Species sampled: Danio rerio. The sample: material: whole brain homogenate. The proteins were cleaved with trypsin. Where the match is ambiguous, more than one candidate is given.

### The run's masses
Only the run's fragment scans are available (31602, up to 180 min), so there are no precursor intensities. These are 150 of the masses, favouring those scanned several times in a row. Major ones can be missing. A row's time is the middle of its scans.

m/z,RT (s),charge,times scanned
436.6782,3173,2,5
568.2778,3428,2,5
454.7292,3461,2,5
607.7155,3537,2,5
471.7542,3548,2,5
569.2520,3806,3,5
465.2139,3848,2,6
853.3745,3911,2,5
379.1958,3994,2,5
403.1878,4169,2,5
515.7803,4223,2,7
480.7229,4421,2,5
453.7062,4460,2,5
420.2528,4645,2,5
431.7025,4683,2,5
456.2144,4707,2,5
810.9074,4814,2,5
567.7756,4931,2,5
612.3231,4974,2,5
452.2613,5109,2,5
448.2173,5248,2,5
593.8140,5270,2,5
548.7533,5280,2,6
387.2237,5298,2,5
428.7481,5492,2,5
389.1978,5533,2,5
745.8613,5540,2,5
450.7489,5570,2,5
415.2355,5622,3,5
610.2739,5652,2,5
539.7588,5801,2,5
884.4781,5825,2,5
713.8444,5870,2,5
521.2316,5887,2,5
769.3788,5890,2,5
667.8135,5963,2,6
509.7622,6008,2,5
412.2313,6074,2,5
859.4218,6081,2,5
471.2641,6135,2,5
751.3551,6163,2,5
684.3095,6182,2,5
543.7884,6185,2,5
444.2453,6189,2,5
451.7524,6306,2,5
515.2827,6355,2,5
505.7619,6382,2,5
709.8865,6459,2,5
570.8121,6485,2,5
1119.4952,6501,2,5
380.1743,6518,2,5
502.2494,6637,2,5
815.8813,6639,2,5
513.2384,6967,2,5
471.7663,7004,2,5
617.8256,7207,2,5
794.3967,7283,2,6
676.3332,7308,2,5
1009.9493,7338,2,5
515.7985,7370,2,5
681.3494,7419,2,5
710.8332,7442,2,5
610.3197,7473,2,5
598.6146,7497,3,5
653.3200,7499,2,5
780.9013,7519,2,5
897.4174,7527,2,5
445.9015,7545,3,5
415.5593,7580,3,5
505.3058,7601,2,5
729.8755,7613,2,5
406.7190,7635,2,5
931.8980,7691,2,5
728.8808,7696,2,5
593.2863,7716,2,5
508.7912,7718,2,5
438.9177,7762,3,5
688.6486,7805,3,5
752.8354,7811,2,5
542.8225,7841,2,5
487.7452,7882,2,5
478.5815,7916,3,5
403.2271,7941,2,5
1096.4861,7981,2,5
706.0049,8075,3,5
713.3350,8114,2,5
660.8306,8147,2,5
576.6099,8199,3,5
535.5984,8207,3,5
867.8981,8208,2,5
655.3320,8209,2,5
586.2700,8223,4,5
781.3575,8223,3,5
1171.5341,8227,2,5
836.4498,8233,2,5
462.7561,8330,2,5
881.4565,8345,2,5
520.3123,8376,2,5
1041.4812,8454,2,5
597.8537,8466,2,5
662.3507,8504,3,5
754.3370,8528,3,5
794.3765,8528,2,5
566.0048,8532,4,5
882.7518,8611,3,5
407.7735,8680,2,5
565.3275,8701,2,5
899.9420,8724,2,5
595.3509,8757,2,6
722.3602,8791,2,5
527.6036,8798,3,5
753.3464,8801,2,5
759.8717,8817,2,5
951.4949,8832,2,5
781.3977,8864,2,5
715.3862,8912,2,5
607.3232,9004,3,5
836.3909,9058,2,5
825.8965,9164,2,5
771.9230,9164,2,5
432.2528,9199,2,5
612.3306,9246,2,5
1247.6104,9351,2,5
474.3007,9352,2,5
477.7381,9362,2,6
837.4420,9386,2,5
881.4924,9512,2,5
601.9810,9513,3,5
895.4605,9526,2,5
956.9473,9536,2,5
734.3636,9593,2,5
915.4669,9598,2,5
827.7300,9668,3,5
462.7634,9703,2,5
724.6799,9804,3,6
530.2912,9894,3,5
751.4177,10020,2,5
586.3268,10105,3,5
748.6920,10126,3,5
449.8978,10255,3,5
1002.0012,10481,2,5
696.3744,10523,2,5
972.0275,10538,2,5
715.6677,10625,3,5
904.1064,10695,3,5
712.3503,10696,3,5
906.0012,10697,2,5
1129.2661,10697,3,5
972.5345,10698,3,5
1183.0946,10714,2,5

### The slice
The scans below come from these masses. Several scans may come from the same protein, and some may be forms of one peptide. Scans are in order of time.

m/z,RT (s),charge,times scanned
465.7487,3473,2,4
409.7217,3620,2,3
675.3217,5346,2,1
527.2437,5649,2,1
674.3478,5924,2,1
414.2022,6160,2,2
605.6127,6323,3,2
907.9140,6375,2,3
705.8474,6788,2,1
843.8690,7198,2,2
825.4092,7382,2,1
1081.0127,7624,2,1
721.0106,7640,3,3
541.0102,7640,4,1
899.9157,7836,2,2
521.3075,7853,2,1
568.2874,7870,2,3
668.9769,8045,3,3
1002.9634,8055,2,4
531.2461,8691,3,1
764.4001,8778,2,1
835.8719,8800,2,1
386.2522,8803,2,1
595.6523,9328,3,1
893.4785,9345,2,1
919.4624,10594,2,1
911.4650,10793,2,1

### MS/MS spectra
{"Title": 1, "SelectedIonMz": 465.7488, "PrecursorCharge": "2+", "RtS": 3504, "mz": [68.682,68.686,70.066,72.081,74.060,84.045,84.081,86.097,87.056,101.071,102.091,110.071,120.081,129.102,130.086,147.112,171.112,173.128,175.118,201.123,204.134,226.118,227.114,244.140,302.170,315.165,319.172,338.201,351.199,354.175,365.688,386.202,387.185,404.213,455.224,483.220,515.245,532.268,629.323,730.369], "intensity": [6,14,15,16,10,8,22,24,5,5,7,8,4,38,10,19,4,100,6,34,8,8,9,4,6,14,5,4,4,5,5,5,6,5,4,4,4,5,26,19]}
Best hit: SITPQQEK 99%
What each peak is: imm(P) (70.066) | imm(T) (74.060) | imm(E-H2O) (84.045) | imm(K-NH3) (84.081) | imm(L/I) (86.097) | imm(Q) (101.071) | y_1-H2O (129.102) | y_1-NH3 (130.086) | y_1 (147.112) | a_2 (173.128) | b_2 (201.123) | PQ internal (226.118) | b_3 (302.170) | y_5++ (315.165) | PQQ internal (354.175) | y_6++ (365.688) | y_3-H2O (386.202) | y_3-NH3 (387.185) | y_3 (404.213) | TPQQ internal (455.224) | PQQE internal (483.220) | y_4-NH3 (515.245) | y_4 (532.268) | y_5 (629.323) | y_6 (730.369)

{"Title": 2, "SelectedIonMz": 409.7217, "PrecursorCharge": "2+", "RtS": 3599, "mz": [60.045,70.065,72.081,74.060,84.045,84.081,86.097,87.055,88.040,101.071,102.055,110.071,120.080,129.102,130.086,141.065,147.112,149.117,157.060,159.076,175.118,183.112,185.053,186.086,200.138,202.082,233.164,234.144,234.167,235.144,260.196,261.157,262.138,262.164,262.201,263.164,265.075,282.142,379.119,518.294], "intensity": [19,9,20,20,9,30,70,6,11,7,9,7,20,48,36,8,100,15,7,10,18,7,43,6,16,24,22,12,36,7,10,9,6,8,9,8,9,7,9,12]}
Best hit: SNVGNLSK 99%
What each peak is: a_1 (60.045) | imm(V) (72.081) | imm(K-NH3) (84.081) | imm(L/I) (86.097) | imm(N) (87.055) | y_1-H2O (129.102) | y_1-NH3 (130.086) | y_1 (147.112) | b_2-NH3 (185.053) | b_2 (202.082) | y_2 (234.144) | y_5 (518.294)

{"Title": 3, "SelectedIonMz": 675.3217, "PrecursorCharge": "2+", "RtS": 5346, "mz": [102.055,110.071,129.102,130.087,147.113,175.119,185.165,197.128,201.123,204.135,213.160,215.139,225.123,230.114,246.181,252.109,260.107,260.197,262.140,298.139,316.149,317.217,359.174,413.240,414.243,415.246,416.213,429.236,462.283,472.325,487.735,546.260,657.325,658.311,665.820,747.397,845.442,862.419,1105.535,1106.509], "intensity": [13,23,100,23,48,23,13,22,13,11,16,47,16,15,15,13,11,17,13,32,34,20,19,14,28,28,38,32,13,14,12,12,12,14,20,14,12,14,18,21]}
Best hit: GSSSADGPKFPGDK 90%
What each peak is: y_1-H2O (129.102) | y_1-NH3 (130.087) | y_1 (147.113) | y_2 (262.140) | y_4 (416.213) | y_5-NH3 (546.260) | y_8 (845.442)

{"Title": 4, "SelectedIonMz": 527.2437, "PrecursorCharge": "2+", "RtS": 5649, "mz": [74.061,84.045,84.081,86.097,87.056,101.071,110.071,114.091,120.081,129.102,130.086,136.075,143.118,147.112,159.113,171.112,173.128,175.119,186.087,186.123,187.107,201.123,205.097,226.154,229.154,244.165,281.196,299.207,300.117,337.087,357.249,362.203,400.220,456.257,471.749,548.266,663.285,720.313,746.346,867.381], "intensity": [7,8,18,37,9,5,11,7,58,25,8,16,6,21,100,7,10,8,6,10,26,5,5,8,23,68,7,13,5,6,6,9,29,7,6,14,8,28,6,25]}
Best hit: SVFGDGENTK 90%
What each peak is: imm(T) (74.061) | imm(E-H2O) (84.045) | imm(K-NH3) (84.081) | imm(N) (87.056) | imm(F) (120.081) | y_1-H2O (129.102) | y_1-NH3 (130.086) | y_1 (147.112) | a_2 (159.113) | b_2 (187.107) | FG internal (205.097) | y_3 (362.203) | y_5 (548.266) | y_7 (720.313) | y_8 (867.381)

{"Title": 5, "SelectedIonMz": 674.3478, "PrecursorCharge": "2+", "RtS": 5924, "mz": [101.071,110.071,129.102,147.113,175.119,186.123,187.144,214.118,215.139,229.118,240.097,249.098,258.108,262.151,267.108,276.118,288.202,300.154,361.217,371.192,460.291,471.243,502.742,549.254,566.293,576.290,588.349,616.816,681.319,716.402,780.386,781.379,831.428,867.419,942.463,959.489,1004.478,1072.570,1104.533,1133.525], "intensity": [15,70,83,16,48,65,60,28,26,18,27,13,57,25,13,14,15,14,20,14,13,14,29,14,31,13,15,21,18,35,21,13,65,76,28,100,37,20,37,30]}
Best hit: SSTIQDQQVVSR 99%
What each peak is: imm(Q) (101.071) | y_1 (175.119) | b_3-H2O (258.108) | y_2 (262.151) | b_3 (276.118) | y_3 (361.217) | b_4-H2O (371.192) | y_4 (460.291) | y_8-H2O++ (471.243) | y_5 (588.349) | y_6 (716.402) | y_7 (831.428) | y_8-NH3 (942.463) | y_8 (959.489) | y_9 (1072.570)

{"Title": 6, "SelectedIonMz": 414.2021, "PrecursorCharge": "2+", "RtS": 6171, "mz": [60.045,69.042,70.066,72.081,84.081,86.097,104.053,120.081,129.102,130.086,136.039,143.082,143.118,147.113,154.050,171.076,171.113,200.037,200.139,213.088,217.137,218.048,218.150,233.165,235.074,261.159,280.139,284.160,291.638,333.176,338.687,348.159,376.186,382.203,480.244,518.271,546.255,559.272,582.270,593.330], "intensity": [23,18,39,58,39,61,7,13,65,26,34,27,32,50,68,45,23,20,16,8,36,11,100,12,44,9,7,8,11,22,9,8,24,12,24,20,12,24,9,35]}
Best hit: SM(ox)LFDAK 99%
What each peak is: a_1 (60.045) | imm(K-NH3) (84.081) | imm(L/I) (86.097) | imm(M) (104.053) | imm(F) (120.081) | y_1-H2O (129.102) | y_1-NH3 (130.086) | y_1 (147.113) | b_2-CH4SO (171.076) | y_2-H2O (200.139) | y_2 (218.150) | b_2 (235.074) | b_3-CH4SO (284.160) | y_3 (333.176) | b_3 (348.159) | LFD internal (376.186) | precursor-CH4SO++ (382.203) | y_4 (480.244) | b_5-CH4SO (546.255) | y_5 (593.330)

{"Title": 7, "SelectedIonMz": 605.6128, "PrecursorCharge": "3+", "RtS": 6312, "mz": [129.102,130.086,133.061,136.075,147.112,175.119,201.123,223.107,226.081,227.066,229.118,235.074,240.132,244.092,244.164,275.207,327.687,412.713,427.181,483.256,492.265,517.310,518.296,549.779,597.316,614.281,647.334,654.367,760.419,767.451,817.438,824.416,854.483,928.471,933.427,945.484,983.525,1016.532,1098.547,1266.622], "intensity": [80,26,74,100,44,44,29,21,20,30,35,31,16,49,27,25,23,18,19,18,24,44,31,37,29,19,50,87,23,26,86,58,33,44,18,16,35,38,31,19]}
Best hit: DQSM(ox)ASYAQGIENEKK 99%
What each peak is: y_1-H2O (129.102) | y_1-NH3 (130.086) | imm(Y) (136.075) | y_1 (147.112) | b_2-H2O (226.081) | b_2-NH3 (227.066) | SM(ox) internal (235.074) | b_2 (244.092) | y_2 (275.207) | y_4 (518.296) | y_5 (647.334) | y_6 (760.419) | y_7 (817.438) | y_8-NH3 (928.471) | y_9 (1016.532) | y_11 (1266.622)

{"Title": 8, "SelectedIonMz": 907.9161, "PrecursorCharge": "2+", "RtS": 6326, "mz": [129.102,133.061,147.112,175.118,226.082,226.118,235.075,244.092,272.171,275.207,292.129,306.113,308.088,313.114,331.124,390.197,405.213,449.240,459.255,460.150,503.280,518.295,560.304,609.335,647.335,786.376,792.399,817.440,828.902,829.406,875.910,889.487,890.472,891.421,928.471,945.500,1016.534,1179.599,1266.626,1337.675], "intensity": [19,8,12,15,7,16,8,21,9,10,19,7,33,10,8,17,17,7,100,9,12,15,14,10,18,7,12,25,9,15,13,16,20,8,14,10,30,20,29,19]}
Same neutral mass as scan 7, at another charge and at about the same time. The peaks in common include scan 7's b_2, y_1, y_2, y_4, y_5, y_7, y_9 and y_11.
Best hit: DQSM(ox)ASYAQGIENEKK 99%
What each peak is: y_1-H2O (129.102) | y_1 (147.112) | b_2-H2O (226.082) | b_2 (244.092) | y_2 (275.207) | SM(ox)A internal (306.113) | b_3-H2O (313.114) | b_3 (331.124) | b_4-H2O (460.150) | y_4 (518.295) | y_5 (647.335) | y_14++ (786.376) | y_7 (817.440) | precursor-CH4SO++ (875.910) | y_8-NH3 (928.471) | y_8 (945.500) | y_9 (1016.534) | y_10 (1179.599) | y_11 (1266.626) | y_12 (1337.675)

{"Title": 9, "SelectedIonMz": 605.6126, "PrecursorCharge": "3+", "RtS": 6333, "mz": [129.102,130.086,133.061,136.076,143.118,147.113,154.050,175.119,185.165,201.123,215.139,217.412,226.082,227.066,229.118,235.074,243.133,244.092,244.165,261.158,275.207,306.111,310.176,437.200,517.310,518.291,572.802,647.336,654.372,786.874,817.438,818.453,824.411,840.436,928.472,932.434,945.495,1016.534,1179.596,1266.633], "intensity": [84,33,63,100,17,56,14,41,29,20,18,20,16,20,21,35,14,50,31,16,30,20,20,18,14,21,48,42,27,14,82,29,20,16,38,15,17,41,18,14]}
The same precursor as scan 7 and at about the same time. Shared peaks include scan 7's b_2, y_1, y_2, y_4, y_5, y_7, y_9 and y_11.
Best hit: DQSM(ox)ASYAQGIENEKK 99%
What each peak is: y_1-H2O (129.102) | y_1-NH3 (130.086) | imm(Y) (136.076) | y_1 (147.113) | IE-CO internal (215.139) | b_2-H2O (226.082) | b_2-NH3 (227.066) | SM(ox) internal (235.074) | IE internal (243.133) | b_2 (244.092) | y_2 (275.207) | SM(ox)A internal (306.111) | y_4 (518.291) | y_5 (647.336) | y_7 (817.438) | y_8-NH3 (928.472) | y_8 (945.495) | y_9 (1016.534) | y_10 (1179.596) | y_11 (1266.633)

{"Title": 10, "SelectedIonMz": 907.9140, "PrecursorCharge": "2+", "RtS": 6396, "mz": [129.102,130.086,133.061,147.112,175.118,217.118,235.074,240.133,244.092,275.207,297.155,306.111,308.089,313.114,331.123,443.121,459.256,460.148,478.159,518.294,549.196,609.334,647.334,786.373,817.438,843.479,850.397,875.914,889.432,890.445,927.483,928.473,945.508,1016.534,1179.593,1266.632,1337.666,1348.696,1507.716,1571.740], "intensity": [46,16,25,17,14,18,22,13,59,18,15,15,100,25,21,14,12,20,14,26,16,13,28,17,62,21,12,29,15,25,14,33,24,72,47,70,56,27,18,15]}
Same neutral mass as scan 9, in a different charge state. Shared peaks include that scan's y_1, y_2, y_4, y_5, y_7, y_9, y_10 and y_11.
Best hit: DQSM(ox)ASYAQGIENEKK 99%
What each peak is: y_1-H2O (129.102) | y_1-NH3 (130.086) | y_1 (147.112) | SM(ox) internal (235.074) | b_2 (244.092) | y_2 (275.207) | SM(ox)A internal (306.111) | b_3-H2O (313.114) | b_3 (331.123) | b_4-H2O (460.148) | b_4 (478.159) | y_4 (518.294) | b_5 (549.196) | y_5 (647.334) | y_14++ (786.373) | y_7 (817.438) | y_15++ (850.397) | precursor-CH4SO++ (875.914) | y_8-H2O (927.483) | y_8-NH3 (928.473) | y_9 (1016.534) | y_10 (1179.593) | y_11 (1266.632) | y_12 (1337.666) | y_14 (1571.740)

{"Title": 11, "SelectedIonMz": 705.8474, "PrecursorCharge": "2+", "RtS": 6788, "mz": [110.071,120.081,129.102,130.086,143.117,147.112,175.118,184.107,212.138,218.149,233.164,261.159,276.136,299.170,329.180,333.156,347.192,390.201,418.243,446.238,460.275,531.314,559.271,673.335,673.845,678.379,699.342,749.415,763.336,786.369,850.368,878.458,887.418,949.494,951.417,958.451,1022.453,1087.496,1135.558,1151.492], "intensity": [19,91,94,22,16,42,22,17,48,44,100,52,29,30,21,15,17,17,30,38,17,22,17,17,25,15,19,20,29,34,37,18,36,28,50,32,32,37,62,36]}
Best hit: M(ox)KGEAEAFALEAK 99%
What each peak is: imm(F) (120.081) | y_1-H2O (129.102) | y_1-NH3 (130.086) | y_1 (147.112) | b_2-CH4SO (212.138) | y_2 (218.149) | b_2 (276.136) | y_3-H2O (329.180) | b_3 (333.156) | y_3 (347.192) | y_4 (460.275) | y_5 (531.314) | precursor-CH4SO++ (673.845) | y_6 (678.379) | y_7 (749.415) | y_8 (878.458) | b_9-CH4SO (887.418) | y_9 (949.494) | b_9 (951.417) | y_11 (1135.558)
Likely interfering peptide: FLEATSGM(ox)SPAER (2+), giving y_1 (175.118) | b_2 (261.159) | b_3 (390.201) | y_7 (763.336) | y_8 (850.368) | y_10 (1022.453) | y_11 (1151.492)

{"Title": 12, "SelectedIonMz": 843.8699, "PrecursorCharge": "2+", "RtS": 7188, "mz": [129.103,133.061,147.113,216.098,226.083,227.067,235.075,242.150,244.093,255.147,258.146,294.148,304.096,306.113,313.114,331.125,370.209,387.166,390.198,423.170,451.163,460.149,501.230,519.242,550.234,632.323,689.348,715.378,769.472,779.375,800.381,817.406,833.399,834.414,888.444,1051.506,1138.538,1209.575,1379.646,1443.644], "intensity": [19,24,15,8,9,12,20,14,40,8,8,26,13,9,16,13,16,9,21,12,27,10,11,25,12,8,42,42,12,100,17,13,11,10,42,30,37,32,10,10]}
Relative to scan 10, the neutral mass is about 128.09 Da lighter. The peaks in common include that scan's b_2, b_3 and y_1. Moved by the same mass: scan 10's y_4 to 390.198 (y_3 here), y_5 to 519.242 (y_4 here), y_7 to 689.348 (y_6 here), y_9 to 888.444 (y_8 here), y_10 to 1051.506 (y_9 here).
Best hit: DQSM(ox)ASYAQGIENEK 99%
What each peak is: y_1-H2O (129.103) | y_1 (147.113) | a_2 (216.098) | b_2-H2O (226.083) | b_2-NH3 (227.067) | SM(ox) internal (235.075) | b_2 (244.093) | y_2-H2O (258.146) | SM(ox)A internal (306.113) | b_3-H2O (313.114) | b_3 (331.125) | AQGI internal (370.209) | y_3 (390.198) | b_4-H2O (460.149) | y_4-H2O (501.230) | y_4 (519.242) | y_5 (632.323) | y_6 (689.348) | y_7-NH3 (800.381) | y_7 (817.406) | y_8 (888.444) | y_9 (1051.506) | y_10 (1138.538) | y_11 (1209.575) | y_13-CH4SO (1379.646) | y_13 (1443.644)

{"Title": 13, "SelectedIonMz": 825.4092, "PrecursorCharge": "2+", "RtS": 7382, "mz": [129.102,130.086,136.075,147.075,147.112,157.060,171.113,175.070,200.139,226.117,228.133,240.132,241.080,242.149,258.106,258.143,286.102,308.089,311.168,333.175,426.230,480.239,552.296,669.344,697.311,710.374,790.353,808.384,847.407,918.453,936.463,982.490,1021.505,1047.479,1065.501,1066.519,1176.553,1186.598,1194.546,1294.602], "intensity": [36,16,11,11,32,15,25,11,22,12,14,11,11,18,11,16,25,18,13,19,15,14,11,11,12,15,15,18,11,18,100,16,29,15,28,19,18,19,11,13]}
Best hit: LGANTQEPEGTYLEK 90%
What each peak is: y_1-H2O (129.102) | y_1-NH3 (130.086) | imm(Y) (136.075) | y_1 (147.112) | b_2 (171.113) | b_3 (242.149) | QE internal (258.106) | y_2-H2O (258.143) | y_4 (552.296) | b_7-NH3 (697.311) | y_6 (710.374) | y_8-H2O (918.453) | y_8 (936.463) | y_9-H2O (1047.479) | y_9 (1065.501) | y_10-NH3 (1176.553) | y_11 (1294.602)

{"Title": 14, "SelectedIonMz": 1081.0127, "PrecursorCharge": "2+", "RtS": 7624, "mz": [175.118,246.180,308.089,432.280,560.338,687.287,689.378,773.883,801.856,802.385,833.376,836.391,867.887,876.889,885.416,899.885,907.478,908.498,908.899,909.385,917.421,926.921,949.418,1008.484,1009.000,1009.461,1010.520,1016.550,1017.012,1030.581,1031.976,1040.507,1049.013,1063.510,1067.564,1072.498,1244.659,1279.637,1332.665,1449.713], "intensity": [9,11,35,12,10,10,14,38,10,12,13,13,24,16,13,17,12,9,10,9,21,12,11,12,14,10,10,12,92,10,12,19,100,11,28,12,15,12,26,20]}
Best hit: RM(ox)EQEHM(ox)VNWVEQSVVK 90%
What each peak is: y_2 (246.180) | y_4 (432.280) | y_5 (560.338) | b_10++ (687.287) | y_6 (689.378) | b_14-H2O++ (899.885) | b_15-H2O++ (949.418) | precursor-CH4SO++ (1049.013) | precursor-NH3++ (1072.498)

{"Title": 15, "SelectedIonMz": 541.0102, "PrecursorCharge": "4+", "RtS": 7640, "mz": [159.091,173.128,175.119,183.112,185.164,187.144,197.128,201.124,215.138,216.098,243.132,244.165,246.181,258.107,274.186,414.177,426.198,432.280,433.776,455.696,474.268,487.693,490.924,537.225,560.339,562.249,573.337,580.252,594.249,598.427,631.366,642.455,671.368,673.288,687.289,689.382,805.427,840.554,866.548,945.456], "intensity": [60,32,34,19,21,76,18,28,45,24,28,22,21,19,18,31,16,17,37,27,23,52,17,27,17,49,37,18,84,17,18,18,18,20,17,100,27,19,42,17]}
The same neutral mass as scan 14, in a different charge state and at about the same time. Shared peaks include that scan's b_10++, y_2, y_4, y_5 and y_6.
Best hit: RM(ox)EQEHM(ox)VNWVEQSVVK 99%
What each peak is: imm(W) (159.091) | y_3++ (173.128) | y_2 (246.181) | b_6++ (414.177) | y_4 (432.280) | b_7++ (487.693) | b_8++ (537.225) | y_5 (560.339) | b_9++ (594.249) | y_6-H2O (671.368) | b_10++ (687.289) | y_6 (689.382)

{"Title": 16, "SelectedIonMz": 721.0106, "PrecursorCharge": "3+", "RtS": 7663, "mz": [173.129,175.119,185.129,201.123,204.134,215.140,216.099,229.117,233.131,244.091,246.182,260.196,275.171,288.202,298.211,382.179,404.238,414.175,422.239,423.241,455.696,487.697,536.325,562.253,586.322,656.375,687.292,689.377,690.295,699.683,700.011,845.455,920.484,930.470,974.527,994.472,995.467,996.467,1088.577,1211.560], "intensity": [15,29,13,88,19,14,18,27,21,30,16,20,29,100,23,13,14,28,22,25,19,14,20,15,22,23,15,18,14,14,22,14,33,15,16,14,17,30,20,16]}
The same neutral mass as scan 15, at another charge and at about the same time. The peaks in common include scan 15's b_6++, b_7++, b_10++, y_2 and y_3++.
Best hit: RM(ox)EQEHM(ox)VNWVEQSVVK 99%
What each peak is: y_3++ (173.129) | y_2 (246.182) | b_6++ (414.175) | b_7++ (487.697) | b_10++ (687.292) | b_5 (690.295) | precursor-CH4SO+++ (699.683) | precursor-CH4SO+++ M+1 (700.011) | y_8 (974.527) | y_9 (1088.577)

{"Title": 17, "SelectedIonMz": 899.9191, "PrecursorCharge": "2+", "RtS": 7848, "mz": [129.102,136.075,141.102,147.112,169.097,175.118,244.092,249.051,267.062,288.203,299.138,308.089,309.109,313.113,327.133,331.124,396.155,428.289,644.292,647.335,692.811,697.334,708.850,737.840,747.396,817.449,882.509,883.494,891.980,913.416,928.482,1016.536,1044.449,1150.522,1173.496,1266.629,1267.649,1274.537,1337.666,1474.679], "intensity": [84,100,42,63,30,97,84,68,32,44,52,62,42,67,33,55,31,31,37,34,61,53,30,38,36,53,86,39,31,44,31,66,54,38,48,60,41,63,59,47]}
Compared with scan 10, this peptide measures about 15.99 Da lighter. The peaks in common include that scan's b_2, b_3, y_1, y_5, y_9, y_11 and y_12.
Best hit: DQSMASYAQGIENEKK 99%
What each peak is: y_1-H2O (129.102) | imm(Y) (136.075) | y_1 (147.112) | b_2 (244.092) | b_3-H2O (313.113) | b_3 (331.124) | y_5 (647.335) | y_9 (1016.536) | y_11 (1266.629) | y_12 (1337.666)

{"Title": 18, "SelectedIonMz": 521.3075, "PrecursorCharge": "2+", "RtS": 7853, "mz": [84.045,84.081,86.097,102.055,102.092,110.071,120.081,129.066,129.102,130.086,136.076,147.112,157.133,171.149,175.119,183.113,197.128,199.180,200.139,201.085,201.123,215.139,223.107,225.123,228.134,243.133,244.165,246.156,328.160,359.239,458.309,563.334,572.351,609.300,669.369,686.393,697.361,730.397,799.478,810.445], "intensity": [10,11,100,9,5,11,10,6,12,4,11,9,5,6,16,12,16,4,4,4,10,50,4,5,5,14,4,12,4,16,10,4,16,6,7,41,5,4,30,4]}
Best hit: EIINNVIAR 99%
What each peak is: imm(E-H2O) (84.045) | imm(L/I) (86.097) | a_1 (102.055) | y_1 (175.119) | IN-CO internal (200.139) | a_2 (215.139) | b_2-H2O (225.123) | IN internal (228.134) | b_2 (243.133) | y_2 (246.156) | NNV internal (328.160) | y_3 (359.239) | y_4 (458.309) | y_5 (572.351) | y_6-NH3 (669.369) | y_6 (686.393) | y_7 (799.478)

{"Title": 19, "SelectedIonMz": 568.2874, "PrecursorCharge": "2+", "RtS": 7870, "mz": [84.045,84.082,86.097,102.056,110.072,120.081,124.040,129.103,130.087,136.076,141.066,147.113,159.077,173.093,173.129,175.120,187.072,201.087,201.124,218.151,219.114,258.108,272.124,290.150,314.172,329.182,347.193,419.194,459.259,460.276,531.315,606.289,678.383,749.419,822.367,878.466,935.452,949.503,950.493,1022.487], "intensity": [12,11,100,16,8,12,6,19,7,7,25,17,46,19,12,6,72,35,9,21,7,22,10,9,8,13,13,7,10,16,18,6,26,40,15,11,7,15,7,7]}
Compared with scan 11, the neutral mass is about 275.12 Da lighter. The peaks in common include that scan's y_2, y_3, y_4, y_5, y_6, y_7, y_8 and y_9.
Best hit: GEAEAFALEAK 99%
What each peak is: imm(E-H2O) (84.045) | imm(K-NH3) (84.082) | imm(L/I) (86.097) | imm(E) (102.056) | imm(F) (120.081) | y_1-H2O (129.103) | y_1-NH3 (130.087) | y_1 (147.113) | a_2 (159.077) | EA-CO internal (173.093) | b_2 (187.072) | EA internal (201.087) | y_2-NH3 (201.124) | y_2 (218.151) | AF internal (219.114) | b_3 (258.108) | AEA internal (272.124) | AFA internal (290.150) | ALE internal (314.172) | y_3-H2O (329.182) | y_3 (347.193) | AEAF internal (419.194) | y_4 (460.276) | y_5 (531.315) | y_6 (678.383) | y_7 (749.419) | y_8 (878.466) | y_9 (949.503)

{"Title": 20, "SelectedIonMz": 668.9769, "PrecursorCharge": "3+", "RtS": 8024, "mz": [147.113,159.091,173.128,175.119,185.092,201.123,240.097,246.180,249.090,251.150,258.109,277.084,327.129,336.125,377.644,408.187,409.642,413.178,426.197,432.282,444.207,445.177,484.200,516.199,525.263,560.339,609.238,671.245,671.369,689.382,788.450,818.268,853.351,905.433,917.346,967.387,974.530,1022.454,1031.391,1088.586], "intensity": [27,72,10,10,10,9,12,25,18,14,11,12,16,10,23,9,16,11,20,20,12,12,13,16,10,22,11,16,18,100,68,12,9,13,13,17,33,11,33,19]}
Compared with scan 16, this peptide measures about 156.10 Da lighter. The peaks in common include scan 16's y_2, y_3++ and y_8. Shifted by that mass, divided by the ion's charge: that scan's b_6++ to 336.125 (b_5++ here), b_7++ to 409.642 (b_6++ here), b_10++ to 609.238 (b_9++ here).
Best hit: M(ox)EQEHM(ox)VNWVEQSVVK 99%
What each peak is: y_1 (147.113) | imm(W) (159.091) | y_3++ (173.128) | EQ-H2O internal (240.097) | y_2 (246.180) | a_2 (249.090) | EQ internal (258.109) | b_2 (277.084) | b_5++ (336.125) | b_6++ (409.642) | y_4 (432.282) | VEQS internal (444.207) | b_8++ (516.199) | y_5 (560.339) | b_9++ (609.238) | b_5 (671.245) | y_6-H2O (671.369) | y_6 (689.382) | y_7 (788.450) | b_7-CH4SO (853.351) | b_7 (917.346) | b_8-CH4SO (967.387) | y_8 (974.530) | b_8 (1031.391)

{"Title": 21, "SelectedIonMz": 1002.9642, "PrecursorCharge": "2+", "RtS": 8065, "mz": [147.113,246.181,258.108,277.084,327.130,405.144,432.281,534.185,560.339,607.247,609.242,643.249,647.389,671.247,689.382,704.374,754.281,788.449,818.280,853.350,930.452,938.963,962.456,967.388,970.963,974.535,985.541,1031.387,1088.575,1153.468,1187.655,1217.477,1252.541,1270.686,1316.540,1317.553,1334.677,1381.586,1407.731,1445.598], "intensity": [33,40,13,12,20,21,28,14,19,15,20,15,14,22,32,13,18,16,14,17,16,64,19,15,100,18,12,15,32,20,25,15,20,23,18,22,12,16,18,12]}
Same neutral mass as scan 20, at another charge. Shared peaks include scan 20's b_9++, y_1, y_2, y_4, y_5, y_6, y_7 and y_8.
Best hit: M(ox)EQEHM(ox)VNWVEQSVVK 99%
What each peak is: y_1 (147.113) | y_2 (246.181) | EQ internal (258.108) | b_2 (277.084) | b_3 (405.144) | y_4 (432.281) | b_4 (534.185) | y_5 (560.339) | b_5-CH4SO (607.247) | b_9++ (609.242) | a_5 (643.249) | b_5 (671.247) | y_6 (689.382) | b_6-CH4SO (754.281) | y_7 (788.449) | b_6 (818.280) | b_7-CH4SO (853.350) | b_8-CH4SO (967.388) | precursor-CH4SO++ (970.963) | y_8 (974.535) | b_8 (1031.387) | y_9 (1088.575) | b_9-CH4SO (1153.468) | y_10 (1187.655) | b_9 (1217.477) | b_10-CH4SO (1252.541) | y_11-CH4SO (1270.686) | b_10 (1316.540) | b_10 M+1 (1317.553) | y_11 (1334.677) | b_11-CH4SO (1381.586) | y_12-CH4SO (1407.731) | b_11 (1445.598)

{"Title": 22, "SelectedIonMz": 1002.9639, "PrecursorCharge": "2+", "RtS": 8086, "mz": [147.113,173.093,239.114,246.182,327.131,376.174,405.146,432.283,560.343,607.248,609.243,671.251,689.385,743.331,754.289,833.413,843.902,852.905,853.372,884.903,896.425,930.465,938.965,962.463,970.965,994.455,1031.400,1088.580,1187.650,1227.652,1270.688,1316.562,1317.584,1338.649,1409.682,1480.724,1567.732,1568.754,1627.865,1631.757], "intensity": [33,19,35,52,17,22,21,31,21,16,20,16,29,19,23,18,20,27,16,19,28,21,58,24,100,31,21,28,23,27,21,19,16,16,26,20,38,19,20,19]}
Same precursor as scan 21 and at about the same time. Shared peaks include that scan's b_10, y_1, y_2, y_4, y_5, y_6, y_9 and y_10.
Best hit: M(ox)EQEHM(ox)VNWVEQSVVK 99%
What each peak is: y_1 (147.113) | y_2 (246.182) | b_3 (405.146) | y_4 (432.283) | y_5 (560.343) | b_5-CH4SO (607.248) | b_9++ (609.243) | b_5 (671.251) | y_6 (689.385) | b_6-CH4SO (754.289) | precursor-CH4SO++ (970.965) | precursor-NH3++ (994.455) | b_8 (1031.400) | y_9 (1088.580) | y_10 (1187.650) | y_11-CH4SO (1270.688) | b_10 (1316.562)

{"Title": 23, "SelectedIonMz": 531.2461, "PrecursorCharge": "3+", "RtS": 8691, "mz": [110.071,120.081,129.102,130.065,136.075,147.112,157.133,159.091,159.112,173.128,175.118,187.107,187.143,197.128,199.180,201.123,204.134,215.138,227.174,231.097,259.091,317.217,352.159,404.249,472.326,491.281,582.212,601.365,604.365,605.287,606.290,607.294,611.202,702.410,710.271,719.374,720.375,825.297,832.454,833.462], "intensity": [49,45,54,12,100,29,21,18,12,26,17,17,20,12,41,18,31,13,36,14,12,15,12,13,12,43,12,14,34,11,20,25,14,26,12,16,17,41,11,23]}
Best hit: DVHDDQDYLSSLGK 99%
What each peak is: imm(H) (110.071) | y_1-H2O (129.102) | imm(Y) (136.075) | y_1 (147.112) | y_3++ (159.112) | LS-CO internal (173.128) | a_2 (187.107) | LS internal (201.123) | y_2 (204.134) | y_3 (317.217) | b_3 (352.159) | y_4 (404.249) | y_5 (491.281) | b_5 (582.212) | y_6 (604.365) | b_6 (710.271) | b_7 (825.297)

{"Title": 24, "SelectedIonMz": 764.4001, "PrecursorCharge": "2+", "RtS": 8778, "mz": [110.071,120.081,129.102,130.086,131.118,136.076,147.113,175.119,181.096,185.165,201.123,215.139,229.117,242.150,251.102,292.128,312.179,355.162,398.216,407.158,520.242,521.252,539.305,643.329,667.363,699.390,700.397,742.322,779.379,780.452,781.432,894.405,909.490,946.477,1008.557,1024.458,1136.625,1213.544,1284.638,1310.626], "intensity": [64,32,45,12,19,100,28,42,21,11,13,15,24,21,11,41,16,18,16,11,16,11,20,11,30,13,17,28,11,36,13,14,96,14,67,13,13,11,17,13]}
Best hit: LDYQVELQNLHR 99%
What each peak is: imm(H) (110.071) | imm(Y) (136.076) | y_1 (175.119) | a_2 (201.123) | b_2 (229.117) | LQ internal (242.150) | YQ internal (292.128) | y_2 (312.179) | DYQ internal (407.158) | b_4 (520.242) | y_4 (539.305) | y_5 (667.363) | y_6 (780.452) | y_7 (909.490) | y_8 (1008.557) | y_9 (1136.625)

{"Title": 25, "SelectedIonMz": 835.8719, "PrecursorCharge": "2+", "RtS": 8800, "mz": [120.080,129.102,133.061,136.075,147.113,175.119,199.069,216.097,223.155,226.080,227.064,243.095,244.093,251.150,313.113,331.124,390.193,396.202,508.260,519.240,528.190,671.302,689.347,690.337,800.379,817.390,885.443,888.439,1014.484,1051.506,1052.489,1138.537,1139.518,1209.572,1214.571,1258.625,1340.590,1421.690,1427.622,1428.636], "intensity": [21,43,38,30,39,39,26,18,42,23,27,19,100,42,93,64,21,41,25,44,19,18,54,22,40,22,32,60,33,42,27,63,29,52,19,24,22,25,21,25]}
Compared with scan 12, this peptide measures about 16.00 Da lighter. Recurring here: scan 12's y_1, y_3, y_4, y_6, y_8, y_9, y_10 and y_11.
Best hit: DQSMASYAQGIENEK 99%
What each peak is: y_1-H2O (129.102) | imm(Y) (136.075) | y_1 (147.113) | a_2 (216.097) | b_2-H2O (226.080) | b_2-NH3 (227.064) | b_2 (244.093) | b_3-H2O (313.113) | b_3 (331.124) | y_3 (390.193) | y_4 (519.240) | y_6 (689.347) | y_7-NH3 (800.379) | y_8 (888.439) | y_9 (1051.506) | y_10 (1138.537) | y_11 (1209.572)

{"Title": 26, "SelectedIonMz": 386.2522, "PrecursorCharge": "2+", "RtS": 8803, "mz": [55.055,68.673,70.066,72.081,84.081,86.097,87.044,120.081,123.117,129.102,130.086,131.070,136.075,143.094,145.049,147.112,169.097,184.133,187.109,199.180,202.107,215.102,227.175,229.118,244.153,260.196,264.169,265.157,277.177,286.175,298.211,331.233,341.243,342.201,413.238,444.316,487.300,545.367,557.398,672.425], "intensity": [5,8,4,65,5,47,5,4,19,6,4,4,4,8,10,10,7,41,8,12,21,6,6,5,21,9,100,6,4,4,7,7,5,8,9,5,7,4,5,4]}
Best hit: VDLLAIK 99%
What each peak is: imm(V) (72.081) | imm(K-NH3) (84.081) | imm(L/I) (86.097) | y_1-H2O (129.102) | y_1-NH3 (130.086) | y_1 (147.112) | a_2 (187.109) | b_2 (215.102) | y_2 (260.196) | LLA internal (298.211) | y_3 (331.233) | DLL internal (342.201) | DLLA internal (413.238) | y_4 (444.316) | y_5 (557.398) | y_6 (672.425)

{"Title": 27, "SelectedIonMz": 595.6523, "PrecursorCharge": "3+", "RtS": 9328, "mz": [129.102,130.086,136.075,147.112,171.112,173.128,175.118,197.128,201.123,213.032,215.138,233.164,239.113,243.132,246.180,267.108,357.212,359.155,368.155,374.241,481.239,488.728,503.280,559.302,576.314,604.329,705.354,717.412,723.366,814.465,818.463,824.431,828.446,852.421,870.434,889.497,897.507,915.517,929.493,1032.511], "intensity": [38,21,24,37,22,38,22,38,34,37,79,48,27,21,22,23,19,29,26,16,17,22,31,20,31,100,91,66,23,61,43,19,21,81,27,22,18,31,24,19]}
Best hit: ELLTHEFPTLTEQVK 99%
What each peak is: y_1-H2O (129.102) | y_1-NH3 (130.086) | y_1 (147.112) | a_2 (215.138) | TH internal (239.113) | b_2 (243.132) | y_2 (246.180) | HE internal (267.108) | y_3-NH3 (357.212) | TEQ internal (359.155) | THE internal (368.155) | y_3 (374.241) | LTHE internal (481.239) | y_4 (503.280) | b_5-H2O (576.314) | y_5 (604.329) | b_6-H2O (705.354) | y_6 (717.412) | b_6 (723.366) | y_7 (818.463) | y_14++ (828.446) | b_7-H2O (852.421) | b_7 (870.434) | y_8-H2O (897.507) | y_8 (915.517)

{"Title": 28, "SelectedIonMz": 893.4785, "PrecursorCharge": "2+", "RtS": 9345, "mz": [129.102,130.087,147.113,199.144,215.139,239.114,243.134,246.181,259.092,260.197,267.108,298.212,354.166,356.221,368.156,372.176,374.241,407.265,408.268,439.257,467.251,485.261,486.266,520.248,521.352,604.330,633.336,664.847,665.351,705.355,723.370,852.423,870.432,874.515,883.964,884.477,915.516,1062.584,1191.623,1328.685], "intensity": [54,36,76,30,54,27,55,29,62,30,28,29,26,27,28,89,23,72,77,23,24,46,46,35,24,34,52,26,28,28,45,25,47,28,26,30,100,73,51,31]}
Best hit: ELLTHEFPTLTEQVK at M+1 99%
What each peak is: y_1-H2O (129.102) | y_1-NH3 (130.087) | y_1 (147.113) | a_2 (215.139) | TH internal (239.114) | b_2 (243.134) | y_2 (246.181) | HE internal (267.108) | b_3 (356.221) | THE internal (368.156) | y_3 (374.241) | b_4-H2O (439.257) | y_5 (604.330) | y_11++ (664.847) | y_11++ M+1 (665.351) | b_6-H2O (705.355) | b_6 (723.370) | b_7-H2O (852.423) | b_7 (870.432) | precursor-H2O++ (883.964) | y_8 (915.516) | y_9 (1062.584) | y_10 (1191.623) | y_11 (1328.685)

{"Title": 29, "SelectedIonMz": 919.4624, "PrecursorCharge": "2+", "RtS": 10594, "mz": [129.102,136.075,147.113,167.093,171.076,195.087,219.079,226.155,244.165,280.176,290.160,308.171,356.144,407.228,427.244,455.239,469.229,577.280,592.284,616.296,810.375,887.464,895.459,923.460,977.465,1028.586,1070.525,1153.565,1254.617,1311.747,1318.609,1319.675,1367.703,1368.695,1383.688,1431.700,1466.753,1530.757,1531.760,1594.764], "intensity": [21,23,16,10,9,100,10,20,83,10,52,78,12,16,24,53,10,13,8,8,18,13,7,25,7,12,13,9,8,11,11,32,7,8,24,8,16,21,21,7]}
Best hit: HGIFPEEIFTM(ox)LYPK 99%
What each peak is: y_1-H2O (129.102) | imm(Y) (136.075) | y_1 (147.113) | a_2 (167.093) | b_2 (195.087) | y_2-H2O (226.155) | y_2 (244.165) | a_3 (280.176) | b_3-H2O (290.160) | b_3 (308.171) | PEE internal (356.144) | y_3 (407.228) | a_4 (427.244) | b_4 (455.239) | PEEI internal (469.229) | b_10-H2O++ (577.280) | PEEIF internal (616.296) | b_7 (810.375) | precursor-CH4SO++ (887.464) | a_8 (895.459) | b_8 (923.460) | b_9 (1070.525) | b_10-H2O (1153.565) | b_11-CH4SO (1254.617) | b_11 (1318.609) | b_12-CH4SO (1367.703) | b_12-CH4SO M+1 (1368.695) | y_11 (1383.688) | b_12 (1431.700) | y_12-CH4SO (1466.753) | y_12 (1530.757) | y_12 M+1 (1531.760) | b_13 (1594.764)

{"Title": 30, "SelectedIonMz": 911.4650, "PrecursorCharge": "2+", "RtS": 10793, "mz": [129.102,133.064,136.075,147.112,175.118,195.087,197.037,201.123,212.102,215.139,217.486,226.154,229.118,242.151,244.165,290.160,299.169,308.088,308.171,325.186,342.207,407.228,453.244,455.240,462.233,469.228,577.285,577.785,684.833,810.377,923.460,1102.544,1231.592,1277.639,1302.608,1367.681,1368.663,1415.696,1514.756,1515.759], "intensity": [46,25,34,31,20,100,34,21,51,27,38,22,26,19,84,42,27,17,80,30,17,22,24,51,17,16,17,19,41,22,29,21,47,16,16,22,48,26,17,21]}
Compared with scan 29, the neutral mass is about 15.99 Da lighter. Recurring here: that scan's b_2, b_3, b_4, b_7, b_8, y_1, y_2 and y_3. Moved by the same mass: scan 29's b_11 to 1302.608, b_12 to 1415.696, y_11 to 1367.681, y_12 to 1514.756.
Best hit: HGIFPEEIFTMLYPK 99%
What each peak is: y_1-H2O (129.102) | imm(Y) (136.075) | y_1 (147.112) | b_2 (195.087) | y_2-H2O (226.154) | y_2 (244.165) | b_3-H2O (290.160) | b_3 (308.171) | y_3 (407.228) | b_4 (455.240) | b_8++ (462.233) | PEEI internal (469.228) | b_10-H2O++ (577.285) | b_10-H2O++ M+1 (577.785) | b_7 (810.377) | b_8 (923.460) | b_11 (1302.608) | y_11 (1367.681) | b_12 (1415.696) | y_12 (1514.756) | y_12 M+1 (1515.759)

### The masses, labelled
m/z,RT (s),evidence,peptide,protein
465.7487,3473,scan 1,SITPQQEK,atp5pb
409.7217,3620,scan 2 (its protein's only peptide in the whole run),SNVGNLSK,atp2a1l (rests on one peptide)
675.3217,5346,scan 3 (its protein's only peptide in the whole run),GSSSADGPKFPGDK,cnot2 (rests on one peptide)
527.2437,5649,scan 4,SVFGDGENTK,wdr18
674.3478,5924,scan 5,SSTIQDQQVVSR,Wiskott-Aldrich syndrome protein family member (A0A8M1P3G3)
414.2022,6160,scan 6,SM(ox)LFDAK,atp5pb
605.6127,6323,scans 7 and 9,DQSM(ox)ASYAQGIENEKK,atp5pb
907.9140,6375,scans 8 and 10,DQSM(ox)ASYAQGIENEKK,atp5pb
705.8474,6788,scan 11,M(ox)KGEAEAFALEAK,flot1b
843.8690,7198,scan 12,DQSM(ox)ASYAQGIENEK,atp5pb
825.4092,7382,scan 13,LGANTQEPEGTYLEK,wdr18
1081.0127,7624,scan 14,RM(ox)EQEHM(ox)VNWVEQSVVK,atp5pb
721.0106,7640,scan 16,RM(ox)EQEHM(ox)VNWVEQSVVK,atp5pb
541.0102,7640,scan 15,RM(ox)EQEHM(ox)VNWVEQSVVK,atp5pb
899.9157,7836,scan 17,DQSMASYAQGIENEKK,atp5pb
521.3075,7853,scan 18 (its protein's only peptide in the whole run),EIINNVIAR,rph3ab (rests on one peptide)
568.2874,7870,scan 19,GEAEAFALEAK,flot1b
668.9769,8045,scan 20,M(ox)EQEHM(ox)VNWVEQSVVK,atp5pb
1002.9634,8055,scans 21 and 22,M(ox)EQEHM(ox)VNWVEQSVVK,atp5pb
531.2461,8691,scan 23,DVHDDQDYLSSLGK,flot1b
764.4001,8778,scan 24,LDYQVELQNLHR,atp5pb
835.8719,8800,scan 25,DQSMASYAQGIENEK,atp5pb
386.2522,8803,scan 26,VDLLAIK,Wiskott-Aldrich syndrome protein family member (A0A8M1P3G3)
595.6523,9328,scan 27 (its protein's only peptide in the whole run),ELLTHEFPTLTEQVK,s100b (rests on one peptide)
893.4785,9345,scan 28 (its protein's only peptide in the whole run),ELLTHEFPTLTEQVK at M+1,s100b (rests on one peptide)
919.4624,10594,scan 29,HGIFPEEIFTM(ox)LYPK,atp5pb
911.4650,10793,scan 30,HGIFPEEIFTMLYPK,atp5pb

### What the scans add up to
- Scans 1, 6, 7, 8, 9, 10, 12, 14, 15, 16, 17, 20, 21, 22, 24, 25, 29 and 30: 8 peptides of ATP synthase subunit b (atp5pb, Q5XJJ3). These scans cover residues 52-66, 136-151, 160-166 and 193-229 of its 252 residues.
- Scans 4 and 13: 2 peptides of WD repeat-containing protein 18 (wdr18, Q68EI0). These scans cover residues 361-375 and 390-399 of its 431 residues.
- Scans 5 and 26: 2 peptides of Wiskott-Aldrich syndrome protein family member (zgc:109889, A0A8M1P3G3). These scans cover residues 73-79 and 103-114 of its 540 residues.
- Scans 11, 19 and 23: 3 peptides of Flotillin (flot1b, Q6TH07). These scans cover residues 153-166 and 318-330 of its 425 residues.